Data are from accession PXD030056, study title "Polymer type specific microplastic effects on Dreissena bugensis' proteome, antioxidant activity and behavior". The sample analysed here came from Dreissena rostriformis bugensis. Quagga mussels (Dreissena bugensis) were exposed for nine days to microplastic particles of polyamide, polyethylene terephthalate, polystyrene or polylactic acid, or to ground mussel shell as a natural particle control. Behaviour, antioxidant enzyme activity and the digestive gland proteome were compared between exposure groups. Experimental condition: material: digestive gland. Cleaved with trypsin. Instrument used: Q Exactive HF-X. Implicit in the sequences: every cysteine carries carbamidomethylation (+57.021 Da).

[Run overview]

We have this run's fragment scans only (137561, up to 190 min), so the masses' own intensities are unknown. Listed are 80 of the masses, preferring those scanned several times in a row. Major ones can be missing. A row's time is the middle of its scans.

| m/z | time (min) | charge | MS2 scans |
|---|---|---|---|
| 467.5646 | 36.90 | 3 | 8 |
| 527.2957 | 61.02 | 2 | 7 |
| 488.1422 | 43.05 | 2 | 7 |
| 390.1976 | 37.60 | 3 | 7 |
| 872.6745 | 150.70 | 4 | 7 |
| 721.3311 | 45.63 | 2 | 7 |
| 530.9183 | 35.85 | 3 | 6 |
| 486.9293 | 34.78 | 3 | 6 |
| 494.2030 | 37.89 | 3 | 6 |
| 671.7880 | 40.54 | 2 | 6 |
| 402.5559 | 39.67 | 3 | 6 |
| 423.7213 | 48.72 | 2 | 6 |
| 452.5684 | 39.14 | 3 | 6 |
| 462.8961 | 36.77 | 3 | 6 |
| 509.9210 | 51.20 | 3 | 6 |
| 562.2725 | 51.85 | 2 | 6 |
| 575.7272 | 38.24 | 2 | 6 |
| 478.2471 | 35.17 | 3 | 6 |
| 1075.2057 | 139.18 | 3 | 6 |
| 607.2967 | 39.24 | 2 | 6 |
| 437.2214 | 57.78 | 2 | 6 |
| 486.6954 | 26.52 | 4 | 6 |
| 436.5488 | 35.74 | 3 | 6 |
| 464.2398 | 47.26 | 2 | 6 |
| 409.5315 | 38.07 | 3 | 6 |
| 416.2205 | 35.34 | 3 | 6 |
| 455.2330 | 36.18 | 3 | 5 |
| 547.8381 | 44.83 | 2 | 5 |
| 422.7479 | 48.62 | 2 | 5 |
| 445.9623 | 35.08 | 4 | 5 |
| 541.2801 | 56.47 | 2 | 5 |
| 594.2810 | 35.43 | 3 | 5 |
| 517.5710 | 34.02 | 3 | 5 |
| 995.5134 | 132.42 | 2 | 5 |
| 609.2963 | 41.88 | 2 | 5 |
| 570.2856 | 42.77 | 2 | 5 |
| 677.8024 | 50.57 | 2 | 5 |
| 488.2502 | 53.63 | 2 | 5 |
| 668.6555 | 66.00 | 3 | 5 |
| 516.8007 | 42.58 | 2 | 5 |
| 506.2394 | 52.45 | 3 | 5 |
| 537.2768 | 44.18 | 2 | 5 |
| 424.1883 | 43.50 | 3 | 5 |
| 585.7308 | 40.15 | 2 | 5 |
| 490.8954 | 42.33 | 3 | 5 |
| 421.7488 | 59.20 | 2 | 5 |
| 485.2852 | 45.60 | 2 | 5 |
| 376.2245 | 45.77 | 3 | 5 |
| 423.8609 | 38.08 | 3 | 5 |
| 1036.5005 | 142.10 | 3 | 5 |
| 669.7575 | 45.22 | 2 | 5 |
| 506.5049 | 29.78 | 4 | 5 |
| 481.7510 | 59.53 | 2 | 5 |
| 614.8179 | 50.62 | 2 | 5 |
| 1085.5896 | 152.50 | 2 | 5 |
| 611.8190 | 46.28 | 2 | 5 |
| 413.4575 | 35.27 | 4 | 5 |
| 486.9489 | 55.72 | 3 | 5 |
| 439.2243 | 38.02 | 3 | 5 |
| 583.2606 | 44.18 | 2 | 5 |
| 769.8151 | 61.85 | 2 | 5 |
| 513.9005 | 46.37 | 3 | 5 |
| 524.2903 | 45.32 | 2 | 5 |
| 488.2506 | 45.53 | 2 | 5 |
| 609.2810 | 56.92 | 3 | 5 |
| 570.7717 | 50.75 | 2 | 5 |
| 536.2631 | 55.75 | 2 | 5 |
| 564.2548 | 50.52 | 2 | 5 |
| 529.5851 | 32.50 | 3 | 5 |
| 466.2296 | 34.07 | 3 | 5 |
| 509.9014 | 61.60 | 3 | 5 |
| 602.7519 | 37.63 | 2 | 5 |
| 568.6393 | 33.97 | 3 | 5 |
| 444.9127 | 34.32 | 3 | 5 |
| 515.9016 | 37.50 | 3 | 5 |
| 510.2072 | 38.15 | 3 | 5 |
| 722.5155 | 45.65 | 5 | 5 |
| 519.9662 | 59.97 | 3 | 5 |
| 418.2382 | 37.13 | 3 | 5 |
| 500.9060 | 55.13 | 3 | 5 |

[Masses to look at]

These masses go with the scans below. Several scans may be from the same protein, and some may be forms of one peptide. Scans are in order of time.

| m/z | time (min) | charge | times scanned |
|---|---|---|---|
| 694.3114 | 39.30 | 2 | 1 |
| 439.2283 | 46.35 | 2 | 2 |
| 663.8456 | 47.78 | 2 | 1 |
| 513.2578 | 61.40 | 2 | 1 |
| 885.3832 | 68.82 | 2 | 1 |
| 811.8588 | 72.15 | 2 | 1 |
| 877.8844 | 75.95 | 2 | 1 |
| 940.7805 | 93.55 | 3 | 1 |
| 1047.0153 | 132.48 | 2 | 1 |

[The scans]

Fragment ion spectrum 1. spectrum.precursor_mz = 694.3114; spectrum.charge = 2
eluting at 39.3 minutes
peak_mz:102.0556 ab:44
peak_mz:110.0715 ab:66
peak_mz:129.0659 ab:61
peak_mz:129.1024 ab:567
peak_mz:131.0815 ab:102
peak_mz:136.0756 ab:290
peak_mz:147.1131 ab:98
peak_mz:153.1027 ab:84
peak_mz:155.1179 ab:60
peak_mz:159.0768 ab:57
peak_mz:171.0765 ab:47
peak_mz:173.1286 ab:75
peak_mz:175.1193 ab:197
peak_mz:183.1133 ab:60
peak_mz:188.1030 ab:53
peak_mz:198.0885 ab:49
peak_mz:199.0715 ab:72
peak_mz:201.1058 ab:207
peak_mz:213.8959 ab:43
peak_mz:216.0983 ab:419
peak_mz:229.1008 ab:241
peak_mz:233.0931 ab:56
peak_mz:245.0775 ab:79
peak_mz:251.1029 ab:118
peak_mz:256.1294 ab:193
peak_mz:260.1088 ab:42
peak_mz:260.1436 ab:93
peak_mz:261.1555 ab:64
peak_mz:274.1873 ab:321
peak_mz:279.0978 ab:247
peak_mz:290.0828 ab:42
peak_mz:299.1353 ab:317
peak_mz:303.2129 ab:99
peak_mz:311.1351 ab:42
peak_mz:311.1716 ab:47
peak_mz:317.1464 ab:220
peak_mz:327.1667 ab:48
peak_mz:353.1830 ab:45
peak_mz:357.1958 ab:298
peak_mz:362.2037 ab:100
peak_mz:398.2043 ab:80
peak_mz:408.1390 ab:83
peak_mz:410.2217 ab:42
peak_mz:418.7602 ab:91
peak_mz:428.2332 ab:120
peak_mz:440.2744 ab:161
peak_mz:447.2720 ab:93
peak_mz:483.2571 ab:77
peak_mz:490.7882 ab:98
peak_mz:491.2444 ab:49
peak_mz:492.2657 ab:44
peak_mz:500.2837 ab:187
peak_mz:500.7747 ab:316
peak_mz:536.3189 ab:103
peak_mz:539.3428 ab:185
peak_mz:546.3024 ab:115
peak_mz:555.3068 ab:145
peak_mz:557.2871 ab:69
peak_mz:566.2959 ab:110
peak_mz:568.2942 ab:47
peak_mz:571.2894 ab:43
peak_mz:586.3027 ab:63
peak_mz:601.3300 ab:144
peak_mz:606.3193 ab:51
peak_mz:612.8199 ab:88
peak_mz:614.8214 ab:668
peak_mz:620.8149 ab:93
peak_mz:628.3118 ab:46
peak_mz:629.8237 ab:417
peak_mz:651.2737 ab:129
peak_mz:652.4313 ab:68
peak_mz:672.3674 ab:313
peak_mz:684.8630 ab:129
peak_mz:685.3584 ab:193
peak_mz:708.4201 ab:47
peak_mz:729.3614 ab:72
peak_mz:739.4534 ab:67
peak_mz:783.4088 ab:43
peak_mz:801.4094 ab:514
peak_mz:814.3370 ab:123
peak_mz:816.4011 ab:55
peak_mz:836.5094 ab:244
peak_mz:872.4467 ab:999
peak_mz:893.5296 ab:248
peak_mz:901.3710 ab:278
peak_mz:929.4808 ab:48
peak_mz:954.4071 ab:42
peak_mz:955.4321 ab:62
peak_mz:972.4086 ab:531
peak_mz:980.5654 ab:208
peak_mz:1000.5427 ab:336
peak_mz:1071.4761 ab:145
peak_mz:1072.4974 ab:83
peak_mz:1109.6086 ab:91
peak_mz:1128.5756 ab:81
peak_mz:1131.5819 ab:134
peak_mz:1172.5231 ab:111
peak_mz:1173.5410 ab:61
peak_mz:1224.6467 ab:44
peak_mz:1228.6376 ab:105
Fragment matches: 147.11 = y1 | 261.16 = y2 | 362.20 = y3 | 491.24 = y4 | 651.27 = y5 | 814.34 = y6 | 901.37 = y7 | 972.41 = y8 | 1071.48 = y9 | 1172.52 = y10 | 216.10 = b2 | 317.15 = b3 | 129.10 = y1-H2O | 954.41 = y8-H2O | 198.09 = b2-H2O | 199.07 = b2-NH3 | 299.14 = b3-H2O | 398.20 = b4-H2O | 188.10 = a2 | 102.06 = imm. E | 136.08 = imm. Y
Peptide: TNTVASYCETNK [99%]
From: Translation initiation factor eIF2B subunit gamma (DPMN_048616, A0A9D4D9W9, Dreissena polymorpha)

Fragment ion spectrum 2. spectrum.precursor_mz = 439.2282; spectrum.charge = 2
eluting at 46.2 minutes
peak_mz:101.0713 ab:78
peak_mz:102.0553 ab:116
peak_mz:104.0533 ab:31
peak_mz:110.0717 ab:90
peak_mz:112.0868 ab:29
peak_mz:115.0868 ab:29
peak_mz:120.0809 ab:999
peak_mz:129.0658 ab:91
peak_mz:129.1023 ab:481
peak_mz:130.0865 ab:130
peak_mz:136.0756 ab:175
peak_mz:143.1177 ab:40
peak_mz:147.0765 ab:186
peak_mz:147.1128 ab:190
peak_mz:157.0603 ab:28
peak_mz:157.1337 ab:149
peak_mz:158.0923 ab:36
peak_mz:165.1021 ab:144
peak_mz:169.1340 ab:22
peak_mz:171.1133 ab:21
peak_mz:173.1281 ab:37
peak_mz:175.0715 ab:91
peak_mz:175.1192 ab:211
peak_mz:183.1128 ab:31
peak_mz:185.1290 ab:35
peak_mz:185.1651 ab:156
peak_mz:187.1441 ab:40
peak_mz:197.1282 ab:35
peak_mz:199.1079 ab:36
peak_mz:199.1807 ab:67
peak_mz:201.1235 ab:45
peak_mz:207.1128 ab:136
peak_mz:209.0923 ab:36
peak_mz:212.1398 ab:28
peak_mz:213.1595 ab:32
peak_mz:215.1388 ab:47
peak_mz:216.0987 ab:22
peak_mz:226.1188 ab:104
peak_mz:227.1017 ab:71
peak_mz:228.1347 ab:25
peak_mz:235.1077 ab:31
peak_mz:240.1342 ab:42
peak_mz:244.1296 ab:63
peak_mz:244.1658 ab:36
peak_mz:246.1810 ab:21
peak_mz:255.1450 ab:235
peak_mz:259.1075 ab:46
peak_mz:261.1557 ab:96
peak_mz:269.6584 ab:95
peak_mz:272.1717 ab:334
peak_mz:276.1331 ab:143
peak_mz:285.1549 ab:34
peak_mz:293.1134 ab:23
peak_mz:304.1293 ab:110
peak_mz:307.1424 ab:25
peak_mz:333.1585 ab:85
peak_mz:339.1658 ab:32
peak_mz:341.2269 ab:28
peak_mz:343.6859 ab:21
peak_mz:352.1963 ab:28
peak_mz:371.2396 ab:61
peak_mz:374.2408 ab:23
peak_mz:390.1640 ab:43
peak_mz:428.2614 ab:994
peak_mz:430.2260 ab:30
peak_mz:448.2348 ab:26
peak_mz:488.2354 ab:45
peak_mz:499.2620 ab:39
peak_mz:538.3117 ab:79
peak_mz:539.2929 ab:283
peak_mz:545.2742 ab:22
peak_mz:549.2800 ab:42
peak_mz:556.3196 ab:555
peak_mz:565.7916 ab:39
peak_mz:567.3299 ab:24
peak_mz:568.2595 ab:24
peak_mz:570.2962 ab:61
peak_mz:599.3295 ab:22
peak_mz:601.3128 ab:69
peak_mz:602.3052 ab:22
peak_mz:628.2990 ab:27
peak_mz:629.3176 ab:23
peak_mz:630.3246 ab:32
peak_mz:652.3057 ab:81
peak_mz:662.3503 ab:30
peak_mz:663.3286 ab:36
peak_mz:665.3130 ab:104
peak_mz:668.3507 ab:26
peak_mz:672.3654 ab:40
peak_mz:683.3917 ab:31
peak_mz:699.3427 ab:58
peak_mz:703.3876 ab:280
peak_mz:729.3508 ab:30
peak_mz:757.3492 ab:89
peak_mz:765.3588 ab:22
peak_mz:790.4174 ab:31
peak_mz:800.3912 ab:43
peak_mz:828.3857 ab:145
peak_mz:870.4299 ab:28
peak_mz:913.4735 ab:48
Fragment matches: 175.12 = y1 | 272.17 = y2 | 371.24 = y3 | 428.26 = y4 | 556.32 = y5 | 703.39 = y6 | 352.20 = y6 2+ | 790.42 = y7 | 175.07 = b2 | 158.09 = y1-NH3 | 255.15 = y2-NH3 | 539.29 = y5-NH3 | 343.69 = y6-NH3 2+ | 157.06 = b2-H2O | 304.13 = b3-H2O | 147.08 = a2 | 430.23 = precursor-H2O 2+ | 169.13 = internal VP-CO | 197.13 = internal VP | 207.11 = internal SF-CO | 235.11 = internal SF | 276.13 = internal FQ | 285.15 = internal QGV | 101.07 = imm. Q | 112.09 = imm. R-NH3 | 120.08 = imm. F
Peptide: SSFQGVPR [99%]
From: Uncharacterized protein (DPMN_165493, A0A9D4IWG0, Dreissena polymorpha)

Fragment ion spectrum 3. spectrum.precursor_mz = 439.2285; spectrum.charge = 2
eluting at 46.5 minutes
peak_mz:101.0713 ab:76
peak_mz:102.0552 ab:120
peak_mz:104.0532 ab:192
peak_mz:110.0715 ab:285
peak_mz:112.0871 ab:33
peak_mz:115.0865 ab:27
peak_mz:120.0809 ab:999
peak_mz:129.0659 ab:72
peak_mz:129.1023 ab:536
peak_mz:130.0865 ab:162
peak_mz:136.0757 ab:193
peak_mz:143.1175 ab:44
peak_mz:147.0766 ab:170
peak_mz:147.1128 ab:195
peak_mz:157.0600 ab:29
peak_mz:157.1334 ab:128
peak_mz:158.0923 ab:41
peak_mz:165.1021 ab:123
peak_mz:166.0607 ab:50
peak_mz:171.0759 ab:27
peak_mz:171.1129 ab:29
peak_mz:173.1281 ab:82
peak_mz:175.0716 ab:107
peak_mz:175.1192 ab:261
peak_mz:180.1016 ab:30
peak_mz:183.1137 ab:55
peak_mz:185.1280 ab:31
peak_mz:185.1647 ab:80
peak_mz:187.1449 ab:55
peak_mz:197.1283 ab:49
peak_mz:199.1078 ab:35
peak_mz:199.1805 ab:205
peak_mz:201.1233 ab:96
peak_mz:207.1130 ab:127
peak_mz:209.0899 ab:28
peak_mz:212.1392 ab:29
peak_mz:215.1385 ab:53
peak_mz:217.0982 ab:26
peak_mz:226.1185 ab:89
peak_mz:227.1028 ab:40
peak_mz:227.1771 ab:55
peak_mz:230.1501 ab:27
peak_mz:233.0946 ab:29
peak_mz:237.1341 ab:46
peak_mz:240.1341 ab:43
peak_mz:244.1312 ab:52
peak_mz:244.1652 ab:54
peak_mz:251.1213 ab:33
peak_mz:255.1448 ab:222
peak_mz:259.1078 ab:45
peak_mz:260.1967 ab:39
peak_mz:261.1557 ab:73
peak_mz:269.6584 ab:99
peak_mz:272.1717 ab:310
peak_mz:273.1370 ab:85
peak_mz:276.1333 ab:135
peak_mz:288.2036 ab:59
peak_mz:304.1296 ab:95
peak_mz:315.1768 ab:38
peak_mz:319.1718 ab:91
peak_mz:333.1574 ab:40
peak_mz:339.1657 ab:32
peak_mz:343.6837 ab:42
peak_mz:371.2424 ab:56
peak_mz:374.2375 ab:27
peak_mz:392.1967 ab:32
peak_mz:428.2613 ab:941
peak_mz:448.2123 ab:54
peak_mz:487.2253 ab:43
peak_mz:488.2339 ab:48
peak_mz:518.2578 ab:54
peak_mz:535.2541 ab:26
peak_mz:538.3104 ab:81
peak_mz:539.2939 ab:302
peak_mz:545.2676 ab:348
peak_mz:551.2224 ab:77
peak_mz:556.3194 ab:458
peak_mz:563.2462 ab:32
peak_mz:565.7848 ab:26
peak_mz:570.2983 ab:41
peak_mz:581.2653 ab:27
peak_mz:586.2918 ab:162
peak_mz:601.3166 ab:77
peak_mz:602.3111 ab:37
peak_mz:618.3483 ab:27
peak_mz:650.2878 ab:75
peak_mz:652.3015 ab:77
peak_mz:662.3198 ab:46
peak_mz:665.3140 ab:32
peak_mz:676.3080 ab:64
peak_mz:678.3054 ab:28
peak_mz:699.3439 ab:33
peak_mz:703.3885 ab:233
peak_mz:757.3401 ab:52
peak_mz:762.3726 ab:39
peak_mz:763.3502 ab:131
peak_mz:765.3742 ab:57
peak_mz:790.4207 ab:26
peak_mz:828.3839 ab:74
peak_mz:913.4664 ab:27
The same precursor as scan 2 and at about the same time. Recurring here: that scan's b2, y1, y2, y3, y4, y5, y6 and y7.
Fragment matches: 175.12 = y1 | 272.17 = y2 | 371.24 = y3 | 428.26 = y4 | 556.32 = y5 | 703.39 = y6 | 790.42 = y7 | 175.07 = b2 | 158.09 = y1-NH3 | 255.14 = y2-NH3 | 539.29 = y5-NH3 | 343.68 = y6-NH3 2+ | 157.06 = b2-H2O | 304.13 = b3-H2O | 147.08 = a2 | 197.13 = internal VP | 276.13 = internal FQ | 333.16 = internal FQG | 101.07 = imm. Q | 112.09 = imm. R-NH3 | 120.08 = imm. F
Peptide: SSFQGVPR [99%]
From: Uncharacterized protein (DPMN_165493, A0A9D4IWG0, Dreissena polymorpha)

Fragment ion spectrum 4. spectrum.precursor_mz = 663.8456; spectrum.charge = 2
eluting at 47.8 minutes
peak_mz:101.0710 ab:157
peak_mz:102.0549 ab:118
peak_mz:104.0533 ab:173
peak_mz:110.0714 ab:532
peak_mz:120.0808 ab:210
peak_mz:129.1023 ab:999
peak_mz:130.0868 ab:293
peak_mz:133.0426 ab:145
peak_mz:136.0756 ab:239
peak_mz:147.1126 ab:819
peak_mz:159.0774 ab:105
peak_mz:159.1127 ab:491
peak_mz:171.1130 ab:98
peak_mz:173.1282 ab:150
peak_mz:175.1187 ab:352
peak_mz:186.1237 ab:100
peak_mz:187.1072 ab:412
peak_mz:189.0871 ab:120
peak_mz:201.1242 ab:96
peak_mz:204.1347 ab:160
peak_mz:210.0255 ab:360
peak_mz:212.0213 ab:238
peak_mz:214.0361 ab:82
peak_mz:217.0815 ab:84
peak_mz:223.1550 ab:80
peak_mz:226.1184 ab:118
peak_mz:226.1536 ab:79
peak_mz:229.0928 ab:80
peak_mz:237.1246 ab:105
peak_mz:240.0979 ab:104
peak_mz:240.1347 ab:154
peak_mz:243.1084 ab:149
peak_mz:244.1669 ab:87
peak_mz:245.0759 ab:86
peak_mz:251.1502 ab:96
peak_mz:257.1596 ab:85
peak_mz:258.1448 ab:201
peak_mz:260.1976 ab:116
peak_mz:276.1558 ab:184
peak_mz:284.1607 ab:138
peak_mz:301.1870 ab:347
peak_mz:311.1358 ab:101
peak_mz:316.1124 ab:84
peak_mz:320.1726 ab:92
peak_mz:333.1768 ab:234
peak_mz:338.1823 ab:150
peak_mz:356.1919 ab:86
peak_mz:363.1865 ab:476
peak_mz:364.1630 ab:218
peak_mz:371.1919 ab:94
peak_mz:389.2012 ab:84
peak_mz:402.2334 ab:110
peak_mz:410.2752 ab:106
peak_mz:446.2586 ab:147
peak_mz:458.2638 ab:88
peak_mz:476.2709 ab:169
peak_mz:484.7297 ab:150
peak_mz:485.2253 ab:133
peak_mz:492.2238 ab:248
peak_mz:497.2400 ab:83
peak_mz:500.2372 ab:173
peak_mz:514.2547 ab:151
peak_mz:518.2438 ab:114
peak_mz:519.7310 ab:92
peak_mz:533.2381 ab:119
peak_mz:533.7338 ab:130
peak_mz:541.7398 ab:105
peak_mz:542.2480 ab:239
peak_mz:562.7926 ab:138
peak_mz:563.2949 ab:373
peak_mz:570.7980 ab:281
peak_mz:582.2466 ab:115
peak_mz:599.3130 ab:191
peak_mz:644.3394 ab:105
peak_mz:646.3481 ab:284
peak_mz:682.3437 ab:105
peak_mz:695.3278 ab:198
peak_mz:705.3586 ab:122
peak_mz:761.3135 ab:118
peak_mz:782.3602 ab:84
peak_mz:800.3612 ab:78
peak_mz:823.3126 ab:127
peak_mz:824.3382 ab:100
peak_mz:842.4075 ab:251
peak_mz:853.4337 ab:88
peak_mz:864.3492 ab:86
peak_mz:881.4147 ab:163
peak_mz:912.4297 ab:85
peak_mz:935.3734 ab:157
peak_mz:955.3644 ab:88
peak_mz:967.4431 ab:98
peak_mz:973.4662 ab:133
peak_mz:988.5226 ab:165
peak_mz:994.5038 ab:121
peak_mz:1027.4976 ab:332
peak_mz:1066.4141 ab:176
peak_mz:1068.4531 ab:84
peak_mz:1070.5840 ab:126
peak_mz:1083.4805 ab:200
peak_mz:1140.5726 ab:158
Fragment matches: 147.11 = y1 | 276.16 = y2 | 333.18 = y3 | 446.26 = y4 | 705.36 = y6 | 842.41 = y7 | 1027.50 = y9 | 514.25 = y9 2+ | 1140.57 = y10 | 570.80 = y10 2+ | 187.11 = b2 | 782.36 = b7 | 881.41 = b8 | 994.50 = b9 | 129.10 = y1-H2O | 130.09 = y1-NH3 | 258.14 = y2-H2O | 159.11 = a2 | 853.43 = a8 | 101.07 = imm. Q | 102.05 = imm. E | 110.07 = imm. H | 133.04 = imm. C(cam)
Peptide: SVIGQHCVIGEK [99%]
From: Translation initiation factor eIF2B subunit gamma (DPMN_048616, A0A9D4D9W9, Dreissena polymorpha)

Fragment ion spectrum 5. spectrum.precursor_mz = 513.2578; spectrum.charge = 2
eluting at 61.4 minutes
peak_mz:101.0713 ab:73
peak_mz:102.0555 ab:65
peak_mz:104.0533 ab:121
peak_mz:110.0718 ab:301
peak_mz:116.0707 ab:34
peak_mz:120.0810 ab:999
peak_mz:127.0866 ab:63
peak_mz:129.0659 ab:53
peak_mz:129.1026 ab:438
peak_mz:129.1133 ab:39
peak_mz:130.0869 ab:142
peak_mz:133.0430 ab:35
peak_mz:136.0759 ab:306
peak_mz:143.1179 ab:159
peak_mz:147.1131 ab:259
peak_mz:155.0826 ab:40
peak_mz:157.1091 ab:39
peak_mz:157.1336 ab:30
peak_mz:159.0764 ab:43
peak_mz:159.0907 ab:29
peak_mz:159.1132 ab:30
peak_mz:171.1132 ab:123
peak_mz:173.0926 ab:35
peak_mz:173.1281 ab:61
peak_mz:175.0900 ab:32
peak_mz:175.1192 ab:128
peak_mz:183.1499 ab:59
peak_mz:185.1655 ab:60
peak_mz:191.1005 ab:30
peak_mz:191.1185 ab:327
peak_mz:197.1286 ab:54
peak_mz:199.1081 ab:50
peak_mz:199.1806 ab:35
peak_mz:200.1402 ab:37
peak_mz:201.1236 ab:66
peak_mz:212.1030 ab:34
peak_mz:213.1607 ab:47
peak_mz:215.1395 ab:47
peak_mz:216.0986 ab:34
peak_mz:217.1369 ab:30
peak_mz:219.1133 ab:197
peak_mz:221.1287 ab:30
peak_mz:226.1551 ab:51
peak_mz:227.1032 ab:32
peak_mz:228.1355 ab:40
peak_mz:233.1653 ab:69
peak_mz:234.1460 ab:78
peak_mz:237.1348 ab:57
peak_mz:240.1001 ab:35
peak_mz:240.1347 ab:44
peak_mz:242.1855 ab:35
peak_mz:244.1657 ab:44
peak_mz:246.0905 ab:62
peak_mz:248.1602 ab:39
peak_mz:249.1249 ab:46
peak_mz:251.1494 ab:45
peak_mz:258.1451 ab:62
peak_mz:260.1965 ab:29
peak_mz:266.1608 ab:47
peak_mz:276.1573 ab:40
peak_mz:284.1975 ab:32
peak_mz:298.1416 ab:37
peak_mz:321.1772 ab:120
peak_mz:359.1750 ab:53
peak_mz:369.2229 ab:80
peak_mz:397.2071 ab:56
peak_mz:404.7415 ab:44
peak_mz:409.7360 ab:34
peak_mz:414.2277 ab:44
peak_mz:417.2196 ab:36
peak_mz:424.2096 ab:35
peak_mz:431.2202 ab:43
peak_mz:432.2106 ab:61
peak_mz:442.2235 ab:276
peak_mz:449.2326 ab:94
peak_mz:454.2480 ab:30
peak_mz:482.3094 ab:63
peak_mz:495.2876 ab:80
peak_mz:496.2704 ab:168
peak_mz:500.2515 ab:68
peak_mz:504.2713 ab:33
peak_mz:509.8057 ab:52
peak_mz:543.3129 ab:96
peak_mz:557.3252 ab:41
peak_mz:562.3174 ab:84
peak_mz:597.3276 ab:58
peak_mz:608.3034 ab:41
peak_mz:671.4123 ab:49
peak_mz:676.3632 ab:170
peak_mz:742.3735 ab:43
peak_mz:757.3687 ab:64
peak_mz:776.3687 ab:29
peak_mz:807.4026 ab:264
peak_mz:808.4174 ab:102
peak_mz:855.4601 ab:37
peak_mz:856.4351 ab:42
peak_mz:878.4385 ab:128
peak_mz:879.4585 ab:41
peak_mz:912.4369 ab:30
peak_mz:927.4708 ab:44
Fragment matches: 147.11 = y1 | 234.15 = y2 | 321.18 = y3 | 449.23 = y4 | 562.32 = y5 | 676.36 = y6 | 807.40 = y7 | 878.44 = y8 | 219.11 = b2 | 129.10 = y1-H2O | 130.09 = y1-NH3 | 431.22 = y4-H2O | 432.21 = y4-NH3 | 191.12 = a2 | 359.18 = internal MNI | 101.07 = imm. Q | 104.05 = imm. M | 120.08 = imm. F
Peptide: FAMNIQSSK [99%]
From: Uncharacterized protein (DPMN_165493, A0A9D4IWG0, Dreissena polymorpha)

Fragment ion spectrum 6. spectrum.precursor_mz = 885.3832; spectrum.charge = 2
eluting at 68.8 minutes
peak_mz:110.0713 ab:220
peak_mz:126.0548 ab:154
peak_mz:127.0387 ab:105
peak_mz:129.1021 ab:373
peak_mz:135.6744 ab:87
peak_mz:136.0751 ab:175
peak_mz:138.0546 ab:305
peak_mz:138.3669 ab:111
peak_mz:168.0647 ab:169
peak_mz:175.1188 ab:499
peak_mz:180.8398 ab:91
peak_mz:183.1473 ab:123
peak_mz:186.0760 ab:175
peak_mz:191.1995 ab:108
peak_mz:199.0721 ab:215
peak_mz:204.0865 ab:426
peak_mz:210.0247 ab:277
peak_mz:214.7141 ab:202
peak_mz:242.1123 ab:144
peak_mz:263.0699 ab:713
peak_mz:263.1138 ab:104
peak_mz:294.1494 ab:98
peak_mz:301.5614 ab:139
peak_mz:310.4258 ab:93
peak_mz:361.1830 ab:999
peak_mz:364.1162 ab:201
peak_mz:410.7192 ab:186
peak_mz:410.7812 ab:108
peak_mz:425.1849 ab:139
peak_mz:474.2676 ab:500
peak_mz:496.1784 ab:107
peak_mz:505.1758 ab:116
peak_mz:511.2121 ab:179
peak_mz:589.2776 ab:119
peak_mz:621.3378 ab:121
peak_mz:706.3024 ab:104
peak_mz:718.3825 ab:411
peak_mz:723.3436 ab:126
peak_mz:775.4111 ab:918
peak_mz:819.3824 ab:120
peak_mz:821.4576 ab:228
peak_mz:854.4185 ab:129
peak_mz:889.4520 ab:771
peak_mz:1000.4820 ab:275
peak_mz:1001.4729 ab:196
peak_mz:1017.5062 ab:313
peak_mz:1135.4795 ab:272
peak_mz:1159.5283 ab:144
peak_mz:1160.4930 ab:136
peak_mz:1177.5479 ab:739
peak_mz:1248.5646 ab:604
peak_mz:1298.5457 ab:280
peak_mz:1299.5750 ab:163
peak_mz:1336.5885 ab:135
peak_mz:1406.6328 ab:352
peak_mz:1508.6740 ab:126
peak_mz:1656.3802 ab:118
Fragment matches: 175.12 = y1 | 361.18 = y3 | 474.27 = y4 | 621.34 = y5 | 718.38 = y6 | 775.41 = y7 | 889.45 = y8 | 1017.51 = y9 | 1177.55 = y10 | 589.28 = y10 2+ | 1248.56 = y11 | 1406.63 = y13 | 263.07 = b2 | 364.12 = b3 | 1000.48 = y9-NH3 | 1159.53 = y10-H2O | 1160.49 = y10-NH3 | 199.07 = b2-CH4SO
Peptide: M[Oxidation]DTGTACQNGPFLGER [99%]
From: Uncharacterized protein (DPMN_165493, A0A9D4IWG0, Dreissena polymorpha)

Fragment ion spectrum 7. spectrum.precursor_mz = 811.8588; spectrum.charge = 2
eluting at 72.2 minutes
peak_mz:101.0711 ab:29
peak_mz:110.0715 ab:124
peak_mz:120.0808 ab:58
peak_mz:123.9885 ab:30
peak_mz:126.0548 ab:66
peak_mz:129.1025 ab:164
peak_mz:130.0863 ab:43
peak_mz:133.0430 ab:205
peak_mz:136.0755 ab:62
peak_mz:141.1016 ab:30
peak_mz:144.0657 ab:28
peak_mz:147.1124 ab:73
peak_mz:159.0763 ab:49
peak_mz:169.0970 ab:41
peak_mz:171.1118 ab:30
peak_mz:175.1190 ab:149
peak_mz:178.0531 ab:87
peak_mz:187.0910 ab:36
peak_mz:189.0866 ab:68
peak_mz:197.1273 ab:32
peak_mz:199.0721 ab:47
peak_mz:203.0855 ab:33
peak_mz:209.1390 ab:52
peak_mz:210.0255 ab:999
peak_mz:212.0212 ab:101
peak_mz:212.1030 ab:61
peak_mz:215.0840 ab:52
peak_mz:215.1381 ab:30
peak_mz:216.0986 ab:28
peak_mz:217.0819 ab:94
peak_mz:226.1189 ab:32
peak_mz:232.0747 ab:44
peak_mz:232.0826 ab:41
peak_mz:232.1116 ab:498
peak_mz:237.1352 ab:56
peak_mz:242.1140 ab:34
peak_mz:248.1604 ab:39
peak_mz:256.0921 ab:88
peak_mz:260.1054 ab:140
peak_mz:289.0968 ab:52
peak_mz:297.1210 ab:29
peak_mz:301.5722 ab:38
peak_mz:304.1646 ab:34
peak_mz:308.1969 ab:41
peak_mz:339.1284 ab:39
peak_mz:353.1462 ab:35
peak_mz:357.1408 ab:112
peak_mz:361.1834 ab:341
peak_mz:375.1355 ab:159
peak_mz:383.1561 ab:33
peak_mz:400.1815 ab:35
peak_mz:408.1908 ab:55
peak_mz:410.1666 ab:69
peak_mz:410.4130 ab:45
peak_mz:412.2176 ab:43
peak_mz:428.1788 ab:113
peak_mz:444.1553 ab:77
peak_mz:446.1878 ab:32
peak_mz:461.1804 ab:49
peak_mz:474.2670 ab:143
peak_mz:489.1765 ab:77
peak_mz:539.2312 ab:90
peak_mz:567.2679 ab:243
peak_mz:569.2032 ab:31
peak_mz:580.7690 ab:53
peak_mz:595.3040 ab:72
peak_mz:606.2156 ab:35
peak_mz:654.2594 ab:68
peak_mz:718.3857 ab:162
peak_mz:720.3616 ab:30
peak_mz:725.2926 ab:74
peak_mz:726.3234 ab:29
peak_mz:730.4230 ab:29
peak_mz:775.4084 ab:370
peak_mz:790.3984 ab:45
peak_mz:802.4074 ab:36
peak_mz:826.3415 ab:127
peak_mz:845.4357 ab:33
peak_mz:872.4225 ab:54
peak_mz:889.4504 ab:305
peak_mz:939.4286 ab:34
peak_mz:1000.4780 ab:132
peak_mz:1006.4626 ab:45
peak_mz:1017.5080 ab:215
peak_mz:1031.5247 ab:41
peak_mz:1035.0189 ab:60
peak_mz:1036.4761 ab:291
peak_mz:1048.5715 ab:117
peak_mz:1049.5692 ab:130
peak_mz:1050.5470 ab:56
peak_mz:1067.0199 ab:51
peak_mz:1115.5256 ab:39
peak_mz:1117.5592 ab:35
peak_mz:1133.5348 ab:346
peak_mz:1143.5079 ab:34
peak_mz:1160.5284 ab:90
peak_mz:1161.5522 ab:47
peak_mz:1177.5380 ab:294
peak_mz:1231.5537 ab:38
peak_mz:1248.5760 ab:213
Against scan 6, this peptide measures about 147.05 Da lighter. Shared peaks include scan 6's y3, y4, y6, y7, y8, y9, y10 and y11.
Fragment matches: 175.12 = y1 | 304.16 = y2 | 361.18 = y3 | 474.27 = y4 | 718.39 = y6 | 775.41 = y7 | 889.45 = y8 | 1017.51 = y9 | 1177.54 = y10 | 1248.58 = y11 | 217.08 = b2 | 446.19 = b5 | 606.22 = b6 | 872.42 = y8-NH3 | 1000.48 = y9-NH3 | 1231.55 = y11-NH3 | 199.07 = b2-H2O | 256.09 = b3-H2O | 357.14 = b4-H2O | 428.18 = b5-H2O | 189.09 = a2 | 461.18 = internal TACQ | 101.07 = imm. Q | 120.08 = imm. F | 133.04 = imm. C(cam)
Peptide: DTGTACQNGPFLGER [90%]
From: Uncharacterized protein (DPMN_165493, A0A9D4IWG0, Dreissena polymorpha)

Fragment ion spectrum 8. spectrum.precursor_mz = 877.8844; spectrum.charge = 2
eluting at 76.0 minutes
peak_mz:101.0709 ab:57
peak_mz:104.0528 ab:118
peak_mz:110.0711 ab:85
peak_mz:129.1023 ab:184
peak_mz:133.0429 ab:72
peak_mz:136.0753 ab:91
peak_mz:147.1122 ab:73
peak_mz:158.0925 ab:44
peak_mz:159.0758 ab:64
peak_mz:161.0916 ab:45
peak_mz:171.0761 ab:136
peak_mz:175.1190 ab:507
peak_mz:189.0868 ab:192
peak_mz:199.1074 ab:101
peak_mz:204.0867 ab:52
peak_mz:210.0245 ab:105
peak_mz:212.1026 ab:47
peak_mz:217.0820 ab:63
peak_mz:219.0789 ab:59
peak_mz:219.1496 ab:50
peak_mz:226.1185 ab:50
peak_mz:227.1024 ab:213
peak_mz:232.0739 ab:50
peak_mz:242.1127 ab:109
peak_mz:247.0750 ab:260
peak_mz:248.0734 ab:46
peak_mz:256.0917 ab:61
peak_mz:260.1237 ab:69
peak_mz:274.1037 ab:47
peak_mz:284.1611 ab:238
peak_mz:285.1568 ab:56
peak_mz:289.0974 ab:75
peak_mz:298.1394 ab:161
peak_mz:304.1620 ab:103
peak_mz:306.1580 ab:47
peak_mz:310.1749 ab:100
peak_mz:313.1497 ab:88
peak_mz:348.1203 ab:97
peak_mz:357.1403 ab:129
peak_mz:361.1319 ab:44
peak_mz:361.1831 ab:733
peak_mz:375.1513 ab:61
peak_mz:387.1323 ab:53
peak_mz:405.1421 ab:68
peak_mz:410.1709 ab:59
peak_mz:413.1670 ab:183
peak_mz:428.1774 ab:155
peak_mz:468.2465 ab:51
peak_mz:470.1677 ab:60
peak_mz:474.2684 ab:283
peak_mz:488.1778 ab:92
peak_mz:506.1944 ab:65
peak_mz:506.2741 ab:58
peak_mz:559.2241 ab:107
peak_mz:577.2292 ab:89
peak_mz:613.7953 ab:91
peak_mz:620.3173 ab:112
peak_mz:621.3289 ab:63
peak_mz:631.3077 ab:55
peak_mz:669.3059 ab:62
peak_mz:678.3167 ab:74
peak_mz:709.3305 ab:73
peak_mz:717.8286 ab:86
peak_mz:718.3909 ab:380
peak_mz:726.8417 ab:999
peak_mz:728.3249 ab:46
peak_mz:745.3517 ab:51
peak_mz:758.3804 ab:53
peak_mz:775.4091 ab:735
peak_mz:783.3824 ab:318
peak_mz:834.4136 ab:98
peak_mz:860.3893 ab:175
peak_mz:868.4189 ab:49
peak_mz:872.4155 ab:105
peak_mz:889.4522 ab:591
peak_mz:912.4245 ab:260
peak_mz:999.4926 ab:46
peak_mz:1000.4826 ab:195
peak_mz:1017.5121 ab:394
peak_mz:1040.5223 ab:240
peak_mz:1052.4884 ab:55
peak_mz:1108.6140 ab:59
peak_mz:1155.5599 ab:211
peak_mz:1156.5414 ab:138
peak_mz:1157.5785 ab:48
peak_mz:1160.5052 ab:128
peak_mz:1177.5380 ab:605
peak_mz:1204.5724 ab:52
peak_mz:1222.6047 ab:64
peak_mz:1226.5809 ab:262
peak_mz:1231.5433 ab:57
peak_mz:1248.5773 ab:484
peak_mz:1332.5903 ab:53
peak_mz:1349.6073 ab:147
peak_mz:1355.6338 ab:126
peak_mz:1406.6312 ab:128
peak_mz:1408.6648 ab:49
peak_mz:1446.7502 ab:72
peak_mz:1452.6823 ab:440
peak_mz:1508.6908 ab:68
Fragment matches: 175.12 = y1 | 304.16 = y2 | 361.18 = y3 | 474.27 = y4 | 621.33 = y5 | 718.39 = y6 | 775.41 = y7 | 889.45 = y8 | 1017.51 = y9 | 1177.54 = y10 | 1248.58 = y11 | 1349.61 = y12 | 1406.63 = y13 | 247.08 = b2 | 348.12 = b3 | 405.14 = b4 | 506.19 = b5 | 577.23 = b6 | 158.09 = y1-NH3 | 758.38 = y7-NH3 | 872.42 = y8-NH3 | 999.49 = y9-H2O | 1000.48 = y9-NH3 | 1160.51 = y10-NH3 | 1231.54 = y11-NH3 | 1332.59 = y12-NH3 | 745.35 = y14-H2O 2+ | 387.13 = b4-H2O | 488.18 = b5-H2O | 559.22 = b6-H2O | 219.08 = a2 | 159.08 = internal TG | 189.09 = internal DT-CO | 217.08 = internal DT | 232.07 = internal AC | 242.11 = internal TGT-H2O | 256.09 = internal DTG-H2O | 260.12 = internal TGT | 274.10 = internal DTG | 289.10 = internal CQ | 375.15 = internal DTGT | 101.07 = imm. Q | 104.05 = imm. M | 133.04 = imm. C(cam)
Peptide: MDTGTACQNGPFLGER as its M+1 isotope [99%]
From: Uncharacterized protein (DPMN_165493, A0A9D4IWG0, Dreissena polymorpha)

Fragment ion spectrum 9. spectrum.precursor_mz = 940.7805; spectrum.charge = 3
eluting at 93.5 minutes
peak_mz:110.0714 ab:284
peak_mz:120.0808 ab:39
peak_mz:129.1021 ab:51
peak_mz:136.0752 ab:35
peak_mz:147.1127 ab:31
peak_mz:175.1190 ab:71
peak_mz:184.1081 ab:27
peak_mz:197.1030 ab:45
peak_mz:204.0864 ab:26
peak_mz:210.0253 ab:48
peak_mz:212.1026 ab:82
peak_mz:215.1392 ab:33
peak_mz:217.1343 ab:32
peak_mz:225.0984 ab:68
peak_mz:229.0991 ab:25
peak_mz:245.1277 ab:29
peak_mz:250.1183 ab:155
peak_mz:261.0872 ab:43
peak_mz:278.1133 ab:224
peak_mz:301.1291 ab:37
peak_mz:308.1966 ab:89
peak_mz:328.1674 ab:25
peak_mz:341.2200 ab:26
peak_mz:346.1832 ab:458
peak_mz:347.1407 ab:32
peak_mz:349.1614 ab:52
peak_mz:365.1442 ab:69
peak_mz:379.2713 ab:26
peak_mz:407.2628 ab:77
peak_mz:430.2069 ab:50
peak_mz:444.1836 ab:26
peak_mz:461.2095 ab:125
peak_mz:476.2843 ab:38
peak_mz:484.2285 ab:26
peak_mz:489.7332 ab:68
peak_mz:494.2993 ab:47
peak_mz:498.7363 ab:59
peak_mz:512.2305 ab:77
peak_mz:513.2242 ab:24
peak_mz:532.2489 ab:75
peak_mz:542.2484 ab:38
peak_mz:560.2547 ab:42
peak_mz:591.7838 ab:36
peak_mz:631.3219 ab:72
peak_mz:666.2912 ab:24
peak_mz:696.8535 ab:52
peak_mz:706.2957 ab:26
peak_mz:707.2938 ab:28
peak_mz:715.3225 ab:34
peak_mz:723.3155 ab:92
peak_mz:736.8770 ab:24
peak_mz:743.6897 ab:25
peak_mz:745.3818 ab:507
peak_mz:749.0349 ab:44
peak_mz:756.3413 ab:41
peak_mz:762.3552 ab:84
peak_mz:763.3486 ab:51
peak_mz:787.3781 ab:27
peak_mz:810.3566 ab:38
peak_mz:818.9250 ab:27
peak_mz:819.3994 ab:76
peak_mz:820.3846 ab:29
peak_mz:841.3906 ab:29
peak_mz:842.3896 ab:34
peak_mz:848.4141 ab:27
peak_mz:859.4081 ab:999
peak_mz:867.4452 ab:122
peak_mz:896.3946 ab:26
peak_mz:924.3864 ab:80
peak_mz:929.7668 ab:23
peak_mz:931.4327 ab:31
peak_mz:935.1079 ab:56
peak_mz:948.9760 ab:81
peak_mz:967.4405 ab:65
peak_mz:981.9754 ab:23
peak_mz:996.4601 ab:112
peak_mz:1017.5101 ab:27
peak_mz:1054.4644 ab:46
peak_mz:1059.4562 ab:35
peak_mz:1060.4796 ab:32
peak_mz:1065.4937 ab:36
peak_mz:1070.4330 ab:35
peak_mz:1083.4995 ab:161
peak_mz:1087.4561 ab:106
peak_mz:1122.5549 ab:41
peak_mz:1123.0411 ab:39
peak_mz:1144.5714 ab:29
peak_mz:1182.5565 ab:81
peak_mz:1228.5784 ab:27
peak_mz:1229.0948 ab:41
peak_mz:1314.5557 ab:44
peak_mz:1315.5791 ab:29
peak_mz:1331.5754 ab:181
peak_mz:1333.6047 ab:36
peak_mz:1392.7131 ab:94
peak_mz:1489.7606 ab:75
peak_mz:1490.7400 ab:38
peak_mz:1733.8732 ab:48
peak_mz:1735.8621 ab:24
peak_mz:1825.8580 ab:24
Fragment matches: nothing assigned
Peptide: none found

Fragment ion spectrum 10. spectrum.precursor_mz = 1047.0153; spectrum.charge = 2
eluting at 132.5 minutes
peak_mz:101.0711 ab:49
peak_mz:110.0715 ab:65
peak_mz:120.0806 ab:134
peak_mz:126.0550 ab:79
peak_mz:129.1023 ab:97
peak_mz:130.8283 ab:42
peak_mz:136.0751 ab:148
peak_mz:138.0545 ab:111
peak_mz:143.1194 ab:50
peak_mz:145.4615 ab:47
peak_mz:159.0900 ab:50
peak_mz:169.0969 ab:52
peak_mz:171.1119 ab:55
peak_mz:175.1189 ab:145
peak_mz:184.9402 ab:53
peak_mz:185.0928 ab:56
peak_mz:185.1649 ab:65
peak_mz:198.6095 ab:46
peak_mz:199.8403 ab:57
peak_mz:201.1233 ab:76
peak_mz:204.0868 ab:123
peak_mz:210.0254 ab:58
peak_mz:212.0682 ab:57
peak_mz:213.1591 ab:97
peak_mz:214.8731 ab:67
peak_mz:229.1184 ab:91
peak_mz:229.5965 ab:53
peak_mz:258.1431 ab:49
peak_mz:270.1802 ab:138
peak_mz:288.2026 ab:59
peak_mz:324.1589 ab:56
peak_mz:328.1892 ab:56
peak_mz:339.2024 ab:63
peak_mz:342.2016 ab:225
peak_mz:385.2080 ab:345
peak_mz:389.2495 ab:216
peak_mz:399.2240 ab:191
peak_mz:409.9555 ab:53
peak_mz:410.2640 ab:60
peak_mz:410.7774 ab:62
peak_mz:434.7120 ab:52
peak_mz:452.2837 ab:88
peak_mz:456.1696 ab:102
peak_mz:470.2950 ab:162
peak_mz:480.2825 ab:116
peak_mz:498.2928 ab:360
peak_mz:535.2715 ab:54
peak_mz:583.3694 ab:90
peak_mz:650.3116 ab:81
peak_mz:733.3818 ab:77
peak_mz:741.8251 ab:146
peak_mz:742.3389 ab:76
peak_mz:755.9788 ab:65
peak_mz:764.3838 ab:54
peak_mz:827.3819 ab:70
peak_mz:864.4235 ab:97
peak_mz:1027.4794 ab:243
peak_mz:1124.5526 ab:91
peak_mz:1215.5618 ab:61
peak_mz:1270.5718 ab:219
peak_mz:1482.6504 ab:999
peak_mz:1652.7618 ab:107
Fragment matches: 175.12 = y1 | 288.20 = y2 | 389.25 = y3 | 733.38 = y7 | 864.42 = y8 | 1027.48 = y9 | 1270.57 = y11 | 1482.65 = y13 | 741.83 = y13 2+ | 1652.76 = y15 | 229.12 = b2 | 342.20 = b3 | 498.29 = b5 | 480.28 = b5-H2O | 201.12 = a2 | 470.30 = a5 | 143.12 = internal GI-CO | 171.11 = internal GI | 185.16 = internal IV-CO | 213.16 = internal IV | 270.18 = internal IVG | 385.21 = internal DIVG | 456.17 = internal PDQD | 101.07 = imm. Q | 136.08 = imm. Y
Peptide: LDIVGIPDQDYMGTADTLR [99%]
From: Translation initiation factor eIF2B subunit gamma (DPMN_048616, A0A9D4D9W9, Dreissena polymorpha)

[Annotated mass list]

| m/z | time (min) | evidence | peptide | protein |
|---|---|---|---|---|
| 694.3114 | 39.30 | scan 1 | TNTVASYCETNK | Translation initiation factor eIF2B subunit gamma (A0A9D4D9W9) |
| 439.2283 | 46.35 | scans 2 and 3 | SSFQGVPR | Uncharacterized protein (A0A9D4IWG0) |
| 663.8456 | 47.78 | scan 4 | SVIGQHCVIGEK | Translation initiation factor eIF2B subunit gamma (A0A9D4D9W9) |
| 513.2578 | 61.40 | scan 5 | FAMNIQSSK | Uncharacterized protein (A0A9D4IWG0) |
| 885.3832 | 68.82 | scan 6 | M[Oxidation]DTGTACQNGPFLGER | Uncharacterized protein (A0A9D4IWG0) |
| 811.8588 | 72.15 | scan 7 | DTGTACQNGPFLGER | Uncharacterized protein (A0A9D4IWG0) |
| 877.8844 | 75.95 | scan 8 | MDTGTACQNGPFLGER as its M+1 isotope | Uncharacterized protein (A0A9D4IWG0) |
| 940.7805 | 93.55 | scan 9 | unlabelled | - |
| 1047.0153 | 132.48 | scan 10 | LDIVGIPDQDYMGTADTLR | Translation initiation factor eIF2B subunit gamma (A0A9D4D9W9) |

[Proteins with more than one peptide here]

- Scans 1, 4 and 10: 3 peptides of Translation initiation factor eIF2B subunit gamma (DPMN_048616, A0A9D4D9W9, Dreissena polymorpha). These scans cover residues 26-44, 267-278 and 327-338 of its 389 residues.
- Scans 2, 3, 5, 6, 7 and 8: 4 peptides of Uncharacterized protein (DPMN_165493, A0A9D4IWG0, Dreissena polymorpha). These scans cover residues 40-47, 60-75 and 232-240 of its 283 residues.